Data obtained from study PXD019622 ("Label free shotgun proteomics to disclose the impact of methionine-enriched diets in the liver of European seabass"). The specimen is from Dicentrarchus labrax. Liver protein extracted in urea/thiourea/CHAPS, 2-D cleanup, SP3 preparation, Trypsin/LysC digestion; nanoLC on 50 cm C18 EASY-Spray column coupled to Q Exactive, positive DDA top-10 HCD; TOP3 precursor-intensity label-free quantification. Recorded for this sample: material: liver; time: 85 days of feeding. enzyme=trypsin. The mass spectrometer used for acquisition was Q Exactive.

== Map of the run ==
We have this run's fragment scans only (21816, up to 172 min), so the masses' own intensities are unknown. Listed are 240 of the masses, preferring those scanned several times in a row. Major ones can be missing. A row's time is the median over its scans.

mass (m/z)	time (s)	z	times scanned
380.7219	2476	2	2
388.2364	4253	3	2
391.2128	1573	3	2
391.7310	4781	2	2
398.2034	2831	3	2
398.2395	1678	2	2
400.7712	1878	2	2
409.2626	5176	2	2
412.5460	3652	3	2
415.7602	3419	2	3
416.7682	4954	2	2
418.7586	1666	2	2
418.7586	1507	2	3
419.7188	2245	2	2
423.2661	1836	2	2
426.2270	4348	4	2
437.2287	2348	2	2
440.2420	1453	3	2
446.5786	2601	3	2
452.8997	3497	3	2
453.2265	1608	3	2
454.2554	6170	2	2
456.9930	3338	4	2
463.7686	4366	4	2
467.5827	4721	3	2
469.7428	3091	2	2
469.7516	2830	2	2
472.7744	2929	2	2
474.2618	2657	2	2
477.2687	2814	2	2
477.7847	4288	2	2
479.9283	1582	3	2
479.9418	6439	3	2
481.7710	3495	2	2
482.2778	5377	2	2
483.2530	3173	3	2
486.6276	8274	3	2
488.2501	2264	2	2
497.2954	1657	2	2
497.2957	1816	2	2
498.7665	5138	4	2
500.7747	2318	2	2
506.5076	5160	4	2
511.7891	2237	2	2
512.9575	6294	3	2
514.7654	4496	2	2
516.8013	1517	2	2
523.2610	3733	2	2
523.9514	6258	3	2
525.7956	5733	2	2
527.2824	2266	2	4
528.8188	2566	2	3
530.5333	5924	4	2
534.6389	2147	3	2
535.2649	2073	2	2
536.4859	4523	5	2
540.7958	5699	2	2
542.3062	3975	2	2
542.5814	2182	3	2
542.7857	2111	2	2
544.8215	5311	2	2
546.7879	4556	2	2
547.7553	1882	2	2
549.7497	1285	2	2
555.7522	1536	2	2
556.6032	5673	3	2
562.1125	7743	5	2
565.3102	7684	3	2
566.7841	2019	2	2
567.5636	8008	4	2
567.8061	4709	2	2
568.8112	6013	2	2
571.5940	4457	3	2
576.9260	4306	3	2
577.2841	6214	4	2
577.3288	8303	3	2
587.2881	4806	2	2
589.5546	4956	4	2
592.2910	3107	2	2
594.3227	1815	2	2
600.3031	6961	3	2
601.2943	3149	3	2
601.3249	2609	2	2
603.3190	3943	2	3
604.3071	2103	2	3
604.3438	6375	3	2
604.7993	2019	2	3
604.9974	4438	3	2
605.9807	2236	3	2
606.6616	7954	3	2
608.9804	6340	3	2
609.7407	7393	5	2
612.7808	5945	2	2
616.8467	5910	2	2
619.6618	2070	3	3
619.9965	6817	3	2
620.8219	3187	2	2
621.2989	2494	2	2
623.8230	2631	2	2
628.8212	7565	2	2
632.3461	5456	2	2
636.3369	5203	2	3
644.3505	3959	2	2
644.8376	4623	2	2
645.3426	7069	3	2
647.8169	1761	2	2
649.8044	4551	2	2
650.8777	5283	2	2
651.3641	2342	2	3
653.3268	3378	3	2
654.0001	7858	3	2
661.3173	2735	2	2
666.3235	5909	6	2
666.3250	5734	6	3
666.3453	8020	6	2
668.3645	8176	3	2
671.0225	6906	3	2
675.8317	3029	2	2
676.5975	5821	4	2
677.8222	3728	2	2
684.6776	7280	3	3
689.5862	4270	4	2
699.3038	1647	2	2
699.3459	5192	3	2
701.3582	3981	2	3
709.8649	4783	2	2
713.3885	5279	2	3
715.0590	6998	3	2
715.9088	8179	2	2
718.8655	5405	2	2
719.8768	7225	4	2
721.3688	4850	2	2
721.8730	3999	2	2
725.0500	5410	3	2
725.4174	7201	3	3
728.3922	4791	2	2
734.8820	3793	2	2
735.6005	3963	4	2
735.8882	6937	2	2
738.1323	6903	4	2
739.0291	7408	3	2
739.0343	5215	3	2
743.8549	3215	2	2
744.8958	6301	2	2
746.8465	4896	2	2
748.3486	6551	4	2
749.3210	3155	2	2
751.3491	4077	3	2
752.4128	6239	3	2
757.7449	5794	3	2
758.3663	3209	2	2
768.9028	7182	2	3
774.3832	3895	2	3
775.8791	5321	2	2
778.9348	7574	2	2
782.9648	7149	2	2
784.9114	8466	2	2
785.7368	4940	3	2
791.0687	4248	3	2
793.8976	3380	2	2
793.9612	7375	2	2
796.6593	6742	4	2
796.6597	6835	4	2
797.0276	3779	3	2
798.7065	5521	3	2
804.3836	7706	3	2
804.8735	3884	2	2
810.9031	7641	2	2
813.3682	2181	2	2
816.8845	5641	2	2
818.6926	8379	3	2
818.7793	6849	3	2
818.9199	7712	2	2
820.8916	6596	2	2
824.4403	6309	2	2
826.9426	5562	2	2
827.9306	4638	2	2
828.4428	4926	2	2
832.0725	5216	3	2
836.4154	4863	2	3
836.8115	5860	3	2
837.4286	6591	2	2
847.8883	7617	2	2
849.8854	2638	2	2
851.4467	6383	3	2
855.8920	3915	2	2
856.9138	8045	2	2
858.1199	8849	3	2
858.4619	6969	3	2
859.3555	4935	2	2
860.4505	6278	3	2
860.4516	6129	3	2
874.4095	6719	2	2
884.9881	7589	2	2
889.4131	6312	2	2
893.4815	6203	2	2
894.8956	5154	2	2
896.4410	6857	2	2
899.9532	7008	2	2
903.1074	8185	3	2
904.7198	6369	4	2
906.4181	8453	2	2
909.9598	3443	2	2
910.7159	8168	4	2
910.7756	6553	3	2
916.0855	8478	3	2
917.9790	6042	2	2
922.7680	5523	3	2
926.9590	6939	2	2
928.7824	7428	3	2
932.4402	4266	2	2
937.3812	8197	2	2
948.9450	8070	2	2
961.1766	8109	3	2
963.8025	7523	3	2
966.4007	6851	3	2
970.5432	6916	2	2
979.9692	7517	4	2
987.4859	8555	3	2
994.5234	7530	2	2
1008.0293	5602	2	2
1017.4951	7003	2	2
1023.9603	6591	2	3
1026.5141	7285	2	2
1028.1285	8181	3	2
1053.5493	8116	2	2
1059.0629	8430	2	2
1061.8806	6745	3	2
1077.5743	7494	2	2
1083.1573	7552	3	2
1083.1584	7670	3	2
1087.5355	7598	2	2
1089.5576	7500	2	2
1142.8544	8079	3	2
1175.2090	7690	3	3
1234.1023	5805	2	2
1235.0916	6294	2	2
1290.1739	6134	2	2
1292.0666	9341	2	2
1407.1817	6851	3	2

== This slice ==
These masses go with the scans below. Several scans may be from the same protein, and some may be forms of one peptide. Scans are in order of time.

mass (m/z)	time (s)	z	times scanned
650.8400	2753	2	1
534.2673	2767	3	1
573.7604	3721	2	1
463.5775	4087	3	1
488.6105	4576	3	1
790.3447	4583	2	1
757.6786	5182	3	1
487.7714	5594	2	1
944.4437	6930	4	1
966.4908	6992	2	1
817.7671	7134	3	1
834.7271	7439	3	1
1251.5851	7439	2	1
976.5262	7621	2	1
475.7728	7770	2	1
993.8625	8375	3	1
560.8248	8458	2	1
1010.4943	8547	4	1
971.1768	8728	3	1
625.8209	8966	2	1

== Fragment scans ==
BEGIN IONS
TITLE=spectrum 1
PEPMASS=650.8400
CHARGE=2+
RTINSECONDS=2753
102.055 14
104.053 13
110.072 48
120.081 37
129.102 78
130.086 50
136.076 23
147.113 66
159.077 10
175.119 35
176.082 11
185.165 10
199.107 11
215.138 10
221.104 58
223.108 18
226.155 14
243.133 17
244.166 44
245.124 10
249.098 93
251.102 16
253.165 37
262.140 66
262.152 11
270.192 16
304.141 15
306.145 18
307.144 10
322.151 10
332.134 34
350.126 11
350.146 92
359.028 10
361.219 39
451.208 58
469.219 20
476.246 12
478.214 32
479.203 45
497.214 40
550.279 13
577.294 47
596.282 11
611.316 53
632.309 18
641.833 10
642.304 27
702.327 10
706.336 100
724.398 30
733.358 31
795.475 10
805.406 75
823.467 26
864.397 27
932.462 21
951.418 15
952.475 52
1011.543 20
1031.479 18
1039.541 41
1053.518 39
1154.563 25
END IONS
ID: LRPEDIVSEDK (0.99)
Peak identities: 102.055 is imm E | 129.102 is y1-H2O | 130.086 is y1-NH3 | 147.113 is y1 | 253.165 is b2-NH3 | 262.140 is y2 | 270.192 is b2 | 478.214 is y4 | 611.316 is b5 | 641.833 is prec-H2O++ | 724.398 is b6 | 795.475 is a7 | 823.467 is b7 | 1011.543 is a9 | 1031.479 is y9 | 1039.541 is b9 | 1154.563 is b10

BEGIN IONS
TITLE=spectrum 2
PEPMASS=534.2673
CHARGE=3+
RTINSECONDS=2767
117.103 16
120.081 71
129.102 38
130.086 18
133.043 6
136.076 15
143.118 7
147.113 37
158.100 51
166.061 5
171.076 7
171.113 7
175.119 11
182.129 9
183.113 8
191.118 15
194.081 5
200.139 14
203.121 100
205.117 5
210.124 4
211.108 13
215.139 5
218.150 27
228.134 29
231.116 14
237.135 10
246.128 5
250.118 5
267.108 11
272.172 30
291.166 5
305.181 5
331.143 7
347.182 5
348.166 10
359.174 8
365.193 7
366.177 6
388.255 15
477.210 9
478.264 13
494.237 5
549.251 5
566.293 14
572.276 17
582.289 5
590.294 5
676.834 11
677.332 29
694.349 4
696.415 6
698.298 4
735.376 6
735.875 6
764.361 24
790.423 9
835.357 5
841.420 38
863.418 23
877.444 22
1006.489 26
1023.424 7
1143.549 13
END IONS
ID: MVQVHELSC(+57.02)EGIAK (0.99)
Peak identities: 129.102 is y1-H2O | 130.086 is y1-NH3 | 133.043 is imm C(cam) | 147.113 is y1 | 200.139 is y2-H2O | 203.121 is a2 | 218.150 is y2 | 231.116 is b2 | 348.166 is int(VHE-H2O) | 359.174 is b3 | 365.193 is int(QVH) | 366.177 is int(VHE) | 388.255 is y4 | 494.237 is int(QVHE) | 572.276 is y10++ | 676.834 is y12-H2O++ | 677.332 is y6 | 735.376 is y13++ | 735.875 is y13++ 13C | 764.361 is y7 | 877.444 is y8 | 1006.489 is y9 | 1143.549 is y10

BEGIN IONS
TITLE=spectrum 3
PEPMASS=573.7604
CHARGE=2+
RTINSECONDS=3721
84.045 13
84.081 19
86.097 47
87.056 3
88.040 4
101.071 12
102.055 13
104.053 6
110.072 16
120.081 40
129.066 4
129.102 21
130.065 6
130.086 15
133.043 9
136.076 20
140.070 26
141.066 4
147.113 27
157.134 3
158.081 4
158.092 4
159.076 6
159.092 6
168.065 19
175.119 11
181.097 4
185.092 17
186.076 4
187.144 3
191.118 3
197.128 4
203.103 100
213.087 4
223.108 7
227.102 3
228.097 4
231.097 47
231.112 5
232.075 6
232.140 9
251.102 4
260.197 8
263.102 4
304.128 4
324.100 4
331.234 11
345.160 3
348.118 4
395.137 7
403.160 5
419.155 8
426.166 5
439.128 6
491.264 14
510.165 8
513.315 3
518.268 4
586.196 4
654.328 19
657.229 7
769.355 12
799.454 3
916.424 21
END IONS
ID: TEFDYC(+57.02)AIK (0.99)
Peak identities: 84.045 is imm E-H2O | 84.081 is imm K-NH3 | 86.097 is imm L/I | 88.040 is imm D | 102.055 is imm E | 120.081 is imm F | 129.102 is y1-H2O | 130.086 is y1-NH3 | 133.043 is imm C(cam) | 136.076 is imm Y | 147.113 is y1 | 203.103 is a2 | 213.087 is b2-H2O | 231.097 is b2 | 232.075 is int(C(+57.02)A) | 260.197 is y2 | 263.102 is int(FD) | 324.100 is int(YC(+57.02)) | 331.234 is y3 | 345.160 is int(C(+57.02)AI) | 395.137 is int(YC(+57.02)A) | 426.166 is int(FDY) | 439.128 is int(DYC(+57.02)) | 491.264 is y4 | 510.165 is int(DYC(+57.02)A) | 586.196 is int(FDYC(+57.02)) | 654.328 is y5 | 769.355 is y6 | 916.424 is y7

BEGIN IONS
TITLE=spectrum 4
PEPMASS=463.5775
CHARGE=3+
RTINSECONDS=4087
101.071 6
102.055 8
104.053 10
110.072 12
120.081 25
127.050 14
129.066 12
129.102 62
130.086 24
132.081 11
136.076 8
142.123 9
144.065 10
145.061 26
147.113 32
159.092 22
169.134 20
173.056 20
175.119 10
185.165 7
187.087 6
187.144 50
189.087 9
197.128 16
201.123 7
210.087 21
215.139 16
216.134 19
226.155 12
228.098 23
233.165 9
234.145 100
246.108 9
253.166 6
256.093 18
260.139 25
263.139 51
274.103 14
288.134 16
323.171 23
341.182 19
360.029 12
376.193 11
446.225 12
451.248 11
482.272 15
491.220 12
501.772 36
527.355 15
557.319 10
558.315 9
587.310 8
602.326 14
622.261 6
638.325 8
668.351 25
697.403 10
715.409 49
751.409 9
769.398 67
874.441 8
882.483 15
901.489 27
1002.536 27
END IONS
ID: no reliable match

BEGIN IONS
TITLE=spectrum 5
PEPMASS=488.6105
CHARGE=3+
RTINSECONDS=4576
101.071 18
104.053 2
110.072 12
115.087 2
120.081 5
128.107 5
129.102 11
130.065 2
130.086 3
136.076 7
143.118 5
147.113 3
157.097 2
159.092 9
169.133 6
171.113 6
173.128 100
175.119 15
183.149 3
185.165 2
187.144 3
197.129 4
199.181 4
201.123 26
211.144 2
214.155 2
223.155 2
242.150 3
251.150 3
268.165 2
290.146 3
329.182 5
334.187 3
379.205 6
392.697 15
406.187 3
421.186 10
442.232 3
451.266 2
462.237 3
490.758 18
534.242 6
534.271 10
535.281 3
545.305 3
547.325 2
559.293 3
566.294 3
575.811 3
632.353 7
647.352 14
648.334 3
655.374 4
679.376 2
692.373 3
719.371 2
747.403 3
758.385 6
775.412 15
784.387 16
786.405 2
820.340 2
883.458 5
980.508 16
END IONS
ID: TVLGLPVHLQAC(+57.02)R (0.99)
Peak identities: 101.071 is imm Q | 110.072 is imm H | 143.118 is int(LG-CO) | 169.133 is int(PV-CO) | 171.113 is int(LG) | 173.128 is a2 | 175.119 is y1 | 183.149 is int(LP-CO) | 197.129 is int(PV) | 201.123 is b2 | 211.144 is int(LP) | 214.155 is int(LQ-CO) | 223.155 is int(HL-CO) | 242.150 is int(LQ) | 251.150 is int(HL) | 268.165 is int(GLP) | 334.187 is int(PVH) | 392.697 is y6++ | 406.187 is y3 | 442.232 is y7++ | 490.758 is y8++ | 534.242 is y4 | 575.811 is y10++ | 632.353 is y11++ | 784.387 is y6 | 883.458 is y7 | 980.508 is y8

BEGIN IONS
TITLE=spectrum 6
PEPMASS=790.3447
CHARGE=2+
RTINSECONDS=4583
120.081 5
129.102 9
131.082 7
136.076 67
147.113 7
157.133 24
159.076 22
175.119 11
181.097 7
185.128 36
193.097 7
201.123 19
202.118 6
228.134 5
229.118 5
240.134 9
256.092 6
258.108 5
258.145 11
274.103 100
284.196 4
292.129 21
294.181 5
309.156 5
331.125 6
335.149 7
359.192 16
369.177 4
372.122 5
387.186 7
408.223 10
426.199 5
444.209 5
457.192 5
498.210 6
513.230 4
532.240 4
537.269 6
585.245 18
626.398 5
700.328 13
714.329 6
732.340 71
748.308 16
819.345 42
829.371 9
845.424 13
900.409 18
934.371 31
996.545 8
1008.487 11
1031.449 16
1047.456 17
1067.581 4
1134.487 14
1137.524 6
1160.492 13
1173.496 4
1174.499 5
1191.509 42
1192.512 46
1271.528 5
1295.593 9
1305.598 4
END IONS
ID: AGYQEMAEYENFK (0.90)
Peak identities: 120.081 is imm F | 129.102 is y1-H2O | 136.076 is imm Y | 147.113 is y1 | 292.129 is b3 | 294.181 is y2 | 408.223 is y3 | 537.269 is y4 | 700.328 is y5 | 829.371 is y6 | 900.409 is y7 | 1031.449 is y8 | 1160.492 is y9 | 1271.528 is y10-NH3

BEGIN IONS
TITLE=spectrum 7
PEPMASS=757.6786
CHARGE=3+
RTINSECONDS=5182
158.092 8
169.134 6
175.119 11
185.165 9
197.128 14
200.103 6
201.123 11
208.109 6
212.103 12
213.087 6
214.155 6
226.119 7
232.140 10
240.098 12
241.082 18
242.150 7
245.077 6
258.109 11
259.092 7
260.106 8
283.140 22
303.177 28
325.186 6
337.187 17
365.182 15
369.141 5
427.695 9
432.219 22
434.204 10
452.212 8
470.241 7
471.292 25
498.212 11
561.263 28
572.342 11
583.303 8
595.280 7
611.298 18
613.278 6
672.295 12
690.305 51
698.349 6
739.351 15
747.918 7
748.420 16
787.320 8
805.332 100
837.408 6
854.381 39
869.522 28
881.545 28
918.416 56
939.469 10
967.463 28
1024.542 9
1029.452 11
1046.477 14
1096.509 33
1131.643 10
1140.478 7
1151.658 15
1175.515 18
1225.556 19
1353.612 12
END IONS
ID: MQTHIQDLEEQLDEEEAGR (0.99)
Peak identities: 158.092 is y1-NH3 | 175.119 is y1 | 214.155 is int(IQ-CO) | 232.140 is y2 | 240.098 is int(EQ-H2O) | 241.082 is int(EE-H2O) | 242.150 is int(IQ) | 245.077 is int(DE) | 258.109 is int(EQ) | 259.092 is int(EE) | 260.106 is b2 | 303.177 is y3 | 427.695 is b7++ | 432.219 is y4 | 498.212 is b4 | 561.263 is y5 | 583.303 is a5 | 611.298 is b5 | 613.278 is b10++ | 672.295 is y6-H2O | 690.305 is y6 | 739.351 is b6 | 787.320 is y7-H2O | 805.332 is y7 | 854.381 is b7 | 918.416 is y8 | 939.469 is a8 | 967.463 is b8 | 1029.452 is y9-NH3 | 1046.477 is y9 | 1096.509 is b9 | 1175.515 is y10 | 1225.556 is b10 | 1353.612 is b11

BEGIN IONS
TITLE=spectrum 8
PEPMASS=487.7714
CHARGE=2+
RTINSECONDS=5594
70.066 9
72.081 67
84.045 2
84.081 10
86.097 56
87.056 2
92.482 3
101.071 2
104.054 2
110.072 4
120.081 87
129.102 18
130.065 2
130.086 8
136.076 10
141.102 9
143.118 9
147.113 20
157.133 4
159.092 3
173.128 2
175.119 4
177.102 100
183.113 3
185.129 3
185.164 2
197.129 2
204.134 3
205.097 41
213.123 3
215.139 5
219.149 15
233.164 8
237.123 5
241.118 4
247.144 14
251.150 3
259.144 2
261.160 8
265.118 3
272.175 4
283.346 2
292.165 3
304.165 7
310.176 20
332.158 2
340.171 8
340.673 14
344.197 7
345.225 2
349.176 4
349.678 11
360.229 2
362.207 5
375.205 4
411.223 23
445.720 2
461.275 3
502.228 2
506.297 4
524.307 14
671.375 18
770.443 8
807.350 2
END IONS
ID: GFVFITYK (0.99)
Peak identities: 72.081 is imm V | 84.081 is imm K-NH3 | 86.097 is imm L/I | 120.081 is imm F | 129.102 is y1-H2O | 130.086 is y1-NH3 | 136.076 is imm Y | 147.113 is y1 | 177.102 is a2 | 197.129 is int(IT-H2O) | 205.097 is b2 | 215.139 is int(IT) | 219.149 is int(FV-CO) | 233.164 is int(FI-CO) | 237.123 is int(TY-CO) | 247.144 is int(FV) | 261.160 is int(FI) | 265.118 is int(TY) | 292.165 is y2-H2O | 304.165 is b3 | 310.176 is y2 | 344.197 is int(FIT-H2O) | 360.229 is int(VFI) | 362.207 is int(FIT) | 411.223 is y3 | 461.275 is int(VFIT) | 506.297 is y4-H2O | 524.307 is y4 | 671.375 is y5 | 770.443 is y6

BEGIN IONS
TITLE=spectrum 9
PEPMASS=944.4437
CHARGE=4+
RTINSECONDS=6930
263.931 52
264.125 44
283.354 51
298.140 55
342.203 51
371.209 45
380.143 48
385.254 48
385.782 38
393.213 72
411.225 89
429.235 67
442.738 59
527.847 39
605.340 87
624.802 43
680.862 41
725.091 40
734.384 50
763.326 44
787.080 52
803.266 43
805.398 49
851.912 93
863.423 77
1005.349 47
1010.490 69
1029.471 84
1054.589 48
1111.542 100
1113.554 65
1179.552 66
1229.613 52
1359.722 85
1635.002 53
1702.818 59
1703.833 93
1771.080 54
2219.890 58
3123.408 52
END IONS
ID: EVLSVEMTSTNVEWLHGC(+57.02)PPPYHTFEEPAYVR (0.90)
Peak identities: 298.140 is int(EPA) | 342.203 is b3 | 411.225 is b4-H2O | 429.235 is b4 | 605.340 is y5 | 624.802 is y10++ | 734.384 is y6 | 851.912 is y14++ | 863.423 is y7 | 1010.490 is y8 | 1111.542 is y9 | 1702.818 is y14 | 1703.833 is y14 13C

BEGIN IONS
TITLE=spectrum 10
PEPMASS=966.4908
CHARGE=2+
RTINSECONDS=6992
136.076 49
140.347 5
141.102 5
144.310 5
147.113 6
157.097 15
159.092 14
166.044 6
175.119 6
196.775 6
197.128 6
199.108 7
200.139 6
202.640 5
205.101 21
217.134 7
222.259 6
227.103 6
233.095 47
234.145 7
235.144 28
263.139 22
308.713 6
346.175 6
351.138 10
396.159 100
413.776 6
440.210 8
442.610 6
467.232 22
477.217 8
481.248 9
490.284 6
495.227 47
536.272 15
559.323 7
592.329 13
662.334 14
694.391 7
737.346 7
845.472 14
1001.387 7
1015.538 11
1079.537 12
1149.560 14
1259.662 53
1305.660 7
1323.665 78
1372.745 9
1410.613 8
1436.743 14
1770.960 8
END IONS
ID: no peptide assigned

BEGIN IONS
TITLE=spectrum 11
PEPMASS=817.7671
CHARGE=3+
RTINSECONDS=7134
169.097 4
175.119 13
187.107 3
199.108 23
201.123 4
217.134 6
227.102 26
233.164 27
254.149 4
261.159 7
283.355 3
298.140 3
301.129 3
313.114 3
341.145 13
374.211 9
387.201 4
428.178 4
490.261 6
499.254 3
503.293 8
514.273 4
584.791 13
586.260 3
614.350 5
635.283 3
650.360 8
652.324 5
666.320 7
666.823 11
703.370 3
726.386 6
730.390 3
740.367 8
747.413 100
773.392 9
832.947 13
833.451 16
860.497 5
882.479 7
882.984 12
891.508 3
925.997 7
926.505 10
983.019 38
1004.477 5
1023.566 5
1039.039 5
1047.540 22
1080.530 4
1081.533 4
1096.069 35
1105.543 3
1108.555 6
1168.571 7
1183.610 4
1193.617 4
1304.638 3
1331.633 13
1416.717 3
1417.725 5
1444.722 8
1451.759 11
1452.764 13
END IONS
ID: FLPENSVGRPPYAYIPFSAGLR (0.99)
Peak identities: 169.097 is int(SV-H2O) | 175.119 is y1 | 187.107 is int(SV) | 199.108 is int(PE-CO) | 227.102 is int(PE) | 233.164 is a2 | 261.159 is b2 | 341.145 is int(PEN) | 374.211 is y7++ | 428.178 is int(PENS) | 503.293 is y5 | 514.273 is int(RPPY) | 650.360 is y6 | 726.386 is y13++ | 730.390 is y7-NH3 | 747.413 is y7 | 832.947 is y15++ | 833.451 is y15++ 13C | 860.497 is y8 | 882.479 is y16++ | 882.984 is y16++ 13C | 925.997 is y17++ | 926.505 is y17++ 13C | 983.019 is y18++ | 1023.566 is y9 | 1047.540 is y19++ | 1096.069 is y20++ | 1451.759 is y13 | 1452.764 is y13 13C

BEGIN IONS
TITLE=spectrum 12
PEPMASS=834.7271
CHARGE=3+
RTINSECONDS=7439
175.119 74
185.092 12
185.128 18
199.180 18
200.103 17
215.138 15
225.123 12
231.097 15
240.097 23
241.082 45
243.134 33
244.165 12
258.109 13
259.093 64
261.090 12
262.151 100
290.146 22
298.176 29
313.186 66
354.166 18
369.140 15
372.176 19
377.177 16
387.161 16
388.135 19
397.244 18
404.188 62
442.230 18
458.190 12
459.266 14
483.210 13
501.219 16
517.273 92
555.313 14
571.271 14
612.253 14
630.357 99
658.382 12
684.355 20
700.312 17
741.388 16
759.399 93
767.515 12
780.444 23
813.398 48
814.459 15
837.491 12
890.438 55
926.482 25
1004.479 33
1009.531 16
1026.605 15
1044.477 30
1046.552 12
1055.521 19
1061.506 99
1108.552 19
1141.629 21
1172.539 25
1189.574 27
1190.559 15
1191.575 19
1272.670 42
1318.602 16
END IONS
ID: IAQLEEELEEEQGNMELLNDR (0.99)
Peak identities: 175.119 is y1 | 185.128 is b2 | 200.103 is int(AQ) | 215.138 is int(LE-CO) | 225.123 is int(LE-H2O) | 231.097 is int(EE-CO) | 240.097 is int(EQ-H2O) | 241.082 is int(EE-H2O) | 243.134 is int(LE) | 258.109 is int(EQ) | 259.093 is int(EE) | 261.090 is int(ME) | 290.146 is y2 | 313.186 is b3 | 354.166 is int(LEE-H2O) | 372.176 is int(LEE) | 387.161 is y3-NH3 | 388.135 is int(EEE) | 404.188 is y3 | 442.230 is int(AQLE) | 501.219 is int(LEEE) | 517.273 is y4 | 555.313 is b5 | 630.357 is y5 | 684.355 is b6 | 741.388 is y6-H2O | 759.399 is y6 | 813.398 is b7 | 890.438 is y7 | 926.482 is b8 | 1004.479 is y8 | 1044.477 is y9-NH3 | 1055.521 is b9 | 1061.506 is y9 | 1172.539 is y10-NH3 | 1318.602 is y11

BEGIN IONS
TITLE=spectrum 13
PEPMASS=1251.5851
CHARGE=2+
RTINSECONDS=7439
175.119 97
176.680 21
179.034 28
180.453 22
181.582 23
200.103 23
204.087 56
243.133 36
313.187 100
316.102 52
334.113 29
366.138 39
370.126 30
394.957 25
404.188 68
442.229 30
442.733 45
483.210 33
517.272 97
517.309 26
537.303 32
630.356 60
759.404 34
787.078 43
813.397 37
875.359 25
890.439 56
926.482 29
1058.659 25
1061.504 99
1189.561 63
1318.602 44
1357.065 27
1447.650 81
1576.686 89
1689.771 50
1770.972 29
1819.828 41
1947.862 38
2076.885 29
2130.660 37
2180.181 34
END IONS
The same neutral mass as scan 12, in a different charge state and at about the same time. Shared peaks include that scan's y1, y3, y4, y5, y6, y7, y9 and y11.
ID: IAQLEEELEEEQGNMELLNDR (0.99)
Peak identities: 175.119 is y1 | 200.103 is int(AQ) | 243.133 is int(LE) | 313.187 is b3 | 404.188 is y3 | 442.229 is int(AQLE) | 517.272 is y4 | 537.303 is b5-H2O | 630.356 is y5 | 759.404 is y6 | 813.397 is b7 | 890.439 is y7 | 926.482 is b8 | 1061.504 is y9 | 1189.561 is y10 | 1318.602 is y11 | 1447.650 is y12 | 1576.686 is y13 | 1689.771 is y14 | 1947.862 is y16 | 2076.885 is y17

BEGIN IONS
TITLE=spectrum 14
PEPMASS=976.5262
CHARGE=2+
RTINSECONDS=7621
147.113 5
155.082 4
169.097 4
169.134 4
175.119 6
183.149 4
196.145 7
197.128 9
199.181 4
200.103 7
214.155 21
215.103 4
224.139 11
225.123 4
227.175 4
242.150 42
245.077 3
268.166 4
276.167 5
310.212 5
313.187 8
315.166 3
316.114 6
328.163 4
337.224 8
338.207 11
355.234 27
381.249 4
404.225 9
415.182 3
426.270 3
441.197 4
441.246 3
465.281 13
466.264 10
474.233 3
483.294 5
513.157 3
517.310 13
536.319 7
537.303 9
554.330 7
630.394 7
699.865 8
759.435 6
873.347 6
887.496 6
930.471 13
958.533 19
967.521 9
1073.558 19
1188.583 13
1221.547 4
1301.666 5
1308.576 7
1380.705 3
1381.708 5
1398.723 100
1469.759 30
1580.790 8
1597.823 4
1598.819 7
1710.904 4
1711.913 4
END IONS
ID: QLLQAPLDDAQEILQTR (0.99)
Peak identities: 169.097 is int(AP) | 175.119 is y1 | 199.181 is int(LL-CO) | 200.103 is int(QA) | 214.155 is a2 | 224.139 is b2-H2O | 225.123 is b2-NH3 | 227.175 is int(LL) | 242.150 is b2 | 276.167 is y2 | 313.187 is int(LQA) | 337.224 is b3-H2O | 338.207 is b3-NH3 | 355.234 is b3 | 404.225 is y3 | 415.182 is int(LDDA) | 426.270 is int(LLQA) | 441.197 is int(PLDD) | 465.281 is b4-H2O | 466.264 is b4-NH3 | 483.294 is b4 | 517.310 is y4 | 536.319 is b5-H2O | 537.303 is b5-NH3 | 554.330 is b5 | 630.394 is y5 | 699.865 is y12++ | 759.435 is y6 | 887.496 is y7 | 958.533 is y8 | 967.521 is prec-H2O++ | 1073.558 is y9 | 1188.583 is y10 | 1301.666 is y11 | 1380.705 is y12-H2O | 1381.708 is y12-NH3 | 1398.723 is y12 | 1469.759 is y13 | 1580.790 is y14-NH3 | 1597.823 is y14 | 1598.819 is y14 13C | 1710.904 is y15 | 1711.913 is y15 13C

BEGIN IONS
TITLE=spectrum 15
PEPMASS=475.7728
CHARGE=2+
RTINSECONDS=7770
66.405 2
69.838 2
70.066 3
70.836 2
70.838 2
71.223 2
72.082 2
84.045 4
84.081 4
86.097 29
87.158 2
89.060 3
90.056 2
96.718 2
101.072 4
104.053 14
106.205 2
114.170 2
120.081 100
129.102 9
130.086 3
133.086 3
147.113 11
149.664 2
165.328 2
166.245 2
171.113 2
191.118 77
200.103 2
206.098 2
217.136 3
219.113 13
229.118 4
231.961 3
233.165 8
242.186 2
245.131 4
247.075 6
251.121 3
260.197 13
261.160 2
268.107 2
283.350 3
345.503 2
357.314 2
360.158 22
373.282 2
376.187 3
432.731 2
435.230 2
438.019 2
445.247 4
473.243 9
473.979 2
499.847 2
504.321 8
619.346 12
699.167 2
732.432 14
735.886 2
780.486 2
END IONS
ID: AFLDMLLK (0.98)
Peak identities: 84.081 is imm K-NH3 | 86.097 is imm L/I | 104.053 is imm M | 120.081 is imm F | 129.102 is y1-H2O | 130.086 is y1-NH3 | 147.113 is y1 | 191.118 is a2 | 217.136 is int(ML-CO) | 219.113 is b2 | 229.118 is int(LD) | 233.165 is int(FL-CO) | 242.186 is y2-H2O | 245.131 is int(ML) | 247.075 is int(DM) | 260.197 is y2 | 261.160 is int(FL) | 360.158 is int(LDM) | 373.282 is y3 | 376.187 is int(FLD) | 473.243 is int(LDML) | 504.321 is y4 | 619.346 is y5 | 732.432 is y6

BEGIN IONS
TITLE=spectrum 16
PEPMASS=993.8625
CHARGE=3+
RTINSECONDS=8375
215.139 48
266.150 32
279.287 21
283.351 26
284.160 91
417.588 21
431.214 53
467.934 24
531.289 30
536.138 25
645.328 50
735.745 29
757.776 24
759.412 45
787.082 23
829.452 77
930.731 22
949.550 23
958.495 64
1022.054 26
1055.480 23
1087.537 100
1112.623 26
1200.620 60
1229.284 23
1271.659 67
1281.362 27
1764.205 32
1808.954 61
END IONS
ID: STIELDTPSVKPAQLQALEEAINENIR (0.90)
Peak identities: 215.139 is int(TI) | 266.150 is y4++ | 284.160 is b3-H2O | 431.214 is b4 | 531.289 is y4 | 645.328 is y5 | 829.452 is y7 | 958.495 is y8 | 1087.537 is y9 | 1200.620 is y10 | 1271.659 is y11 | 1808.954 is y16

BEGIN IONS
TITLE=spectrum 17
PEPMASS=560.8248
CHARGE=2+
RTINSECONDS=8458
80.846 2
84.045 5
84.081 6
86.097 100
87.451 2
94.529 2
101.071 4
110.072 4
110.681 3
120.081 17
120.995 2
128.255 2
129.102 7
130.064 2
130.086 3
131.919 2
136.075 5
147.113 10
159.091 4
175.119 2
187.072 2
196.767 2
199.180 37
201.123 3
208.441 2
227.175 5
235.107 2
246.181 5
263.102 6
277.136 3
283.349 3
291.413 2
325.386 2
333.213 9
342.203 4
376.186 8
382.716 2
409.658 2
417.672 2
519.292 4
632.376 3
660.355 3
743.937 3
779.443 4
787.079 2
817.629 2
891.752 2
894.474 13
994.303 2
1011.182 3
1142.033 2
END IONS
ID: LLDFLWSVK (0.99)
Peak identities: 84.081 is imm K-NH3 | 86.097 is imm L/I | 120.081 is imm F | 129.102 is y1-H2O | 130.086 is y1-NH3 | 147.113 is y1 | 159.091 is imm W | 199.180 is a2 | 227.175 is b2 | 235.107 is int(DF-CO) | 246.181 is y2 | 263.102 is int(DF) | 333.213 is y3 | 342.203 is b3 | 376.186 is int(LDF) | 519.292 is y4 | 632.376 is y5 | 779.443 is y6 | 894.474 is y7

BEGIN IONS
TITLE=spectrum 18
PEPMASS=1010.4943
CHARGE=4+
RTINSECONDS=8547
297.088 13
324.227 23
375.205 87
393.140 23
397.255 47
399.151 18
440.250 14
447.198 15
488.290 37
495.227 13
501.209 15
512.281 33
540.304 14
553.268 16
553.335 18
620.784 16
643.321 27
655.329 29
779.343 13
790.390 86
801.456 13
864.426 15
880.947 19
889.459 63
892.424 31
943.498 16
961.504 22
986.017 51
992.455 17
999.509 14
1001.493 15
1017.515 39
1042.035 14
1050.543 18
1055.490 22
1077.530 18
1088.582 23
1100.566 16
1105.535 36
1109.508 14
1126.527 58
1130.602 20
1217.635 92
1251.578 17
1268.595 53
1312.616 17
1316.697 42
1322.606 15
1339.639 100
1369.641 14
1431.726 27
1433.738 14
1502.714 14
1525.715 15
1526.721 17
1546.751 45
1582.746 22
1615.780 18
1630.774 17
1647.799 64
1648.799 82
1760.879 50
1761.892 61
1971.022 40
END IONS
ID: VNPSQTHNNLYAWGQETGAPILTDDVSLQVFMDHLK (0.99)
Peak identities: 324.227 is int(PIL) | 397.255 is y3 | 501.209 is int(WGQE) | 512.281 is y4 | 540.304 is int(PILTD) | 553.268 is b10++ | 643.321 is y5 | 655.329 is int(PILTDD) | 790.390 is y6 | 880.947 is y15++ | 889.459 is y7 | 986.017 is y17++ | 992.455 is b9 | 999.509 is y8-H2O | 1017.515 is y8 | 1100.566 is y20++ | 1105.535 is b10 | 1130.602 is y9 | 1217.635 is y10 | 1251.578 is b11-NH3 | 1268.595 is b11 | 1316.697 is y11 | 1322.606 is b12-NH3 | 1339.639 is b12 | 1431.726 is y12 | 1502.714 is b28-H2O++ | 1525.715 is b13 | 1526.721 is b13 13C | 1546.751 is y13 | 1582.746 is b14 | 1630.774 is y14-NH3 | 1647.799 is y14 | 1648.799 is y14 13C | 1760.879 is y15 | 1761.892 is y15 13C | 1971.022 is y17

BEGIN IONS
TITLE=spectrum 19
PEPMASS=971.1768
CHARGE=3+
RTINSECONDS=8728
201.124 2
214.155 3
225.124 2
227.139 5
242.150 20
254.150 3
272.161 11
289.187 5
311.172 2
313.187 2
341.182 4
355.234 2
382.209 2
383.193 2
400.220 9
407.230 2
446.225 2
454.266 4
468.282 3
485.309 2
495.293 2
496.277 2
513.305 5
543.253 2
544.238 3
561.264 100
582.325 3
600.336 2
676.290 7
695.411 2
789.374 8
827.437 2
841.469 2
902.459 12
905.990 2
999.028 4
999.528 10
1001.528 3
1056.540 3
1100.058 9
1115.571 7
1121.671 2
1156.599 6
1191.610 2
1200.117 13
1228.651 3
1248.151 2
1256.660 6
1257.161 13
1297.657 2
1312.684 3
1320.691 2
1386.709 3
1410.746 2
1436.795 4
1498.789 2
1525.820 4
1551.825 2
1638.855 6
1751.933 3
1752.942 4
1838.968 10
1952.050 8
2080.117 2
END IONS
ID: SALQLSLSDWERPSLLNVLIDPSSDR (0.99)
Peak identities: 201.124 is int(LS) | 214.155 is int(LQ-CO) | 242.150 is int(LQ) | 254.150 is b3-H2O | 272.161 is b3 | 313.187 is int(ALQ) | 355.234 is int(LQL) | 382.209 is b4-H2O | 383.193 is b4-NH3 | 400.220 is b4 | 485.309 is a5 | 495.293 is b5-H2O | 496.277 is b5-NH3 | 513.305 is b5 | 543.253 is y5-H2O | 544.238 is y5-NH3 | 561.264 is y5 | 582.325 is b6-H2O | 600.336 is b6 | 676.290 is y6 | 695.411 is b7-H2O | 789.374 is y7 | 841.469 is y15++ | 902.459 is y8 | 905.990 is y16++ | 999.028 is y17++ | 999.528 is y17++ 13C | 1001.528 is y9 | 1056.540 is y18++ | 1100.058 is y19++ | 1115.571 is y10 | 1156.599 is y20++ | 1191.610 is y21-NH3++ | 1200.117 is y21++ | 1228.651 is y11 | 1248.151 is y22-NH3++ | 1256.660 is y22++ | 1257.161 is y22++ 13C | 1320.691 is y23++ | 1386.709 is b12 | 1525.820 is y14

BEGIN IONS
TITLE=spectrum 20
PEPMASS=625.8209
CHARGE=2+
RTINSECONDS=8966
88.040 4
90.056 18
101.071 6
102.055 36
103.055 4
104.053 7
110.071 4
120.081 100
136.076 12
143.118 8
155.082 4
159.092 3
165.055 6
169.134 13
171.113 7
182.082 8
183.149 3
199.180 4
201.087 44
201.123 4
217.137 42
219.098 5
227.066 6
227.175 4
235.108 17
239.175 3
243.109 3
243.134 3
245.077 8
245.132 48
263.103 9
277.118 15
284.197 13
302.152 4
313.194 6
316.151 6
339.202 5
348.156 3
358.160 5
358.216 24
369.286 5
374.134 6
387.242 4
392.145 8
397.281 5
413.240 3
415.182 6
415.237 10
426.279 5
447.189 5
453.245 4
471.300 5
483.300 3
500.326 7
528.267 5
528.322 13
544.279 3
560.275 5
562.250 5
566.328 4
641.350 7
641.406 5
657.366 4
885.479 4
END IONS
ID: IMLLGLEDFEA (0.99)
Peak identities: 88.040 is imm D | 90.056 is y1 | 102.055 is imm E | 104.053 is imm M | 120.081 is imm F | 143.118 is int(LG-CO) | 171.113 is int(LG) | 199.180 is int(LL-CO) | 201.087 is y2-H2O | 217.137 is a2 | 219.098 is y2 | 227.066 is int(ED-H2O) | 227.175 is int(LL) | 235.108 is int(DF-CO) | 243.134 is int(LE) | 245.077 is int(ED) | 245.132 is b2 | 263.103 is int(DF) | 277.118 is int(FE) | 284.197 is int(LLG) | 348.156 is y3-H2O | 358.160 is int(LED) | 358.216 is b3 | 374.134 is int(EDF-H2O) | 392.145 is int(EDF) | 397.281 is int(LLGL) | 413.240 is int(LGLE) | 415.182 is int(GLED) | 415.237 is int(MLLG) | 471.300 is b4 | 500.326 is a5 | 528.322 is b5 | 641.406 is b6 | 885.479 is b8

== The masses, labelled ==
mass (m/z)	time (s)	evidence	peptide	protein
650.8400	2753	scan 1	LRPEDIVSEDK	cast
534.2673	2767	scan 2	MVQVHELSC(+57.02)EGIAK	sec23b
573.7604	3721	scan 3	TEFDYC(+57.02)AIK	mst1
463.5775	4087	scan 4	unknown	-
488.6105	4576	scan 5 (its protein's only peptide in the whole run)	TVLGLPVHLQAC(+57.02)R	Claudin (A0A8C4DFQ9) (rests on one peptide)
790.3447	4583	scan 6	AGYQEMAEYENFK	sec23b
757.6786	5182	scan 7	MQTHIQDLEEQLDEEEAGR	Myosin-10 (A0A8C4I0B1)
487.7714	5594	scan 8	GFVFITYK	Heterogeneous nuclear ribonucleoprotein A/B (A0A8C4FFV7)
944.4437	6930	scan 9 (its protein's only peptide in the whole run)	EVLSVEMTSTNVEWLHGC(+57.02)PPPYHTFEEPAYVR	COX1 (rests on one peptide)
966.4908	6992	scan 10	unknown	-
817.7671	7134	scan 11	FLPENSVGRPPYAYIPFSAGLR	Cytochrome P450 4V2 (A0A8C4INV9)
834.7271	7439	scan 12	IAQLEEELEEEQGNMELLNDR	Myosin-10 (A0A8C4I0B1)
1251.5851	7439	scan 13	IAQLEEELEEEQGNMELLNDR	Myosin-10 (A0A8C4I0B1)
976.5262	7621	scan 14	QLLQAPLDDAQEILQTR	sec23b
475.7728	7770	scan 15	AFLDMLLK	Cytochrome P450 4V2 (A0A8C4INV9)
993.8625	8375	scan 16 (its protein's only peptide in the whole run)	STIELDTPSVKPAQLQALEEAINENIR	AARSD1 (rests on one peptide)
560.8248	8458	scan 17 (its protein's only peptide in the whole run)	LLDFLWSVK	fntb (rests on one peptide)
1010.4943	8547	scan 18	VNPSQTHNNLYAWGQETGAPILTDDVSLQVFMDHLK	sec23b
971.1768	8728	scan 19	SALQLSLSDWERPSLLNVLIDPSSDR	hacl1
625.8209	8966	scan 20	IMLLGLEDFEA	PHKG2

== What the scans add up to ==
- Scans 2, 6, 14 and 18: 4 peptides of Protein transport protein SEC23 (sec23b, A0A8C4IDX6). These scans cover residues 172-185, 671-700 and 723-758 of its 766 residues.
- Scans 7, 12 and 13: 2 peptides of Myosin-10 (LOC127356306, A0A8C4I0B1). These scans cover residues 979-997 and 1769-1789 of its 2011 residues.
- Scans 11 and 15: 2 peptides of Cytochrome P450 4V2 (LOC127354052, A0A8C4INV9). These scans cover residues 293-300 and 439-460 of its 522 residues.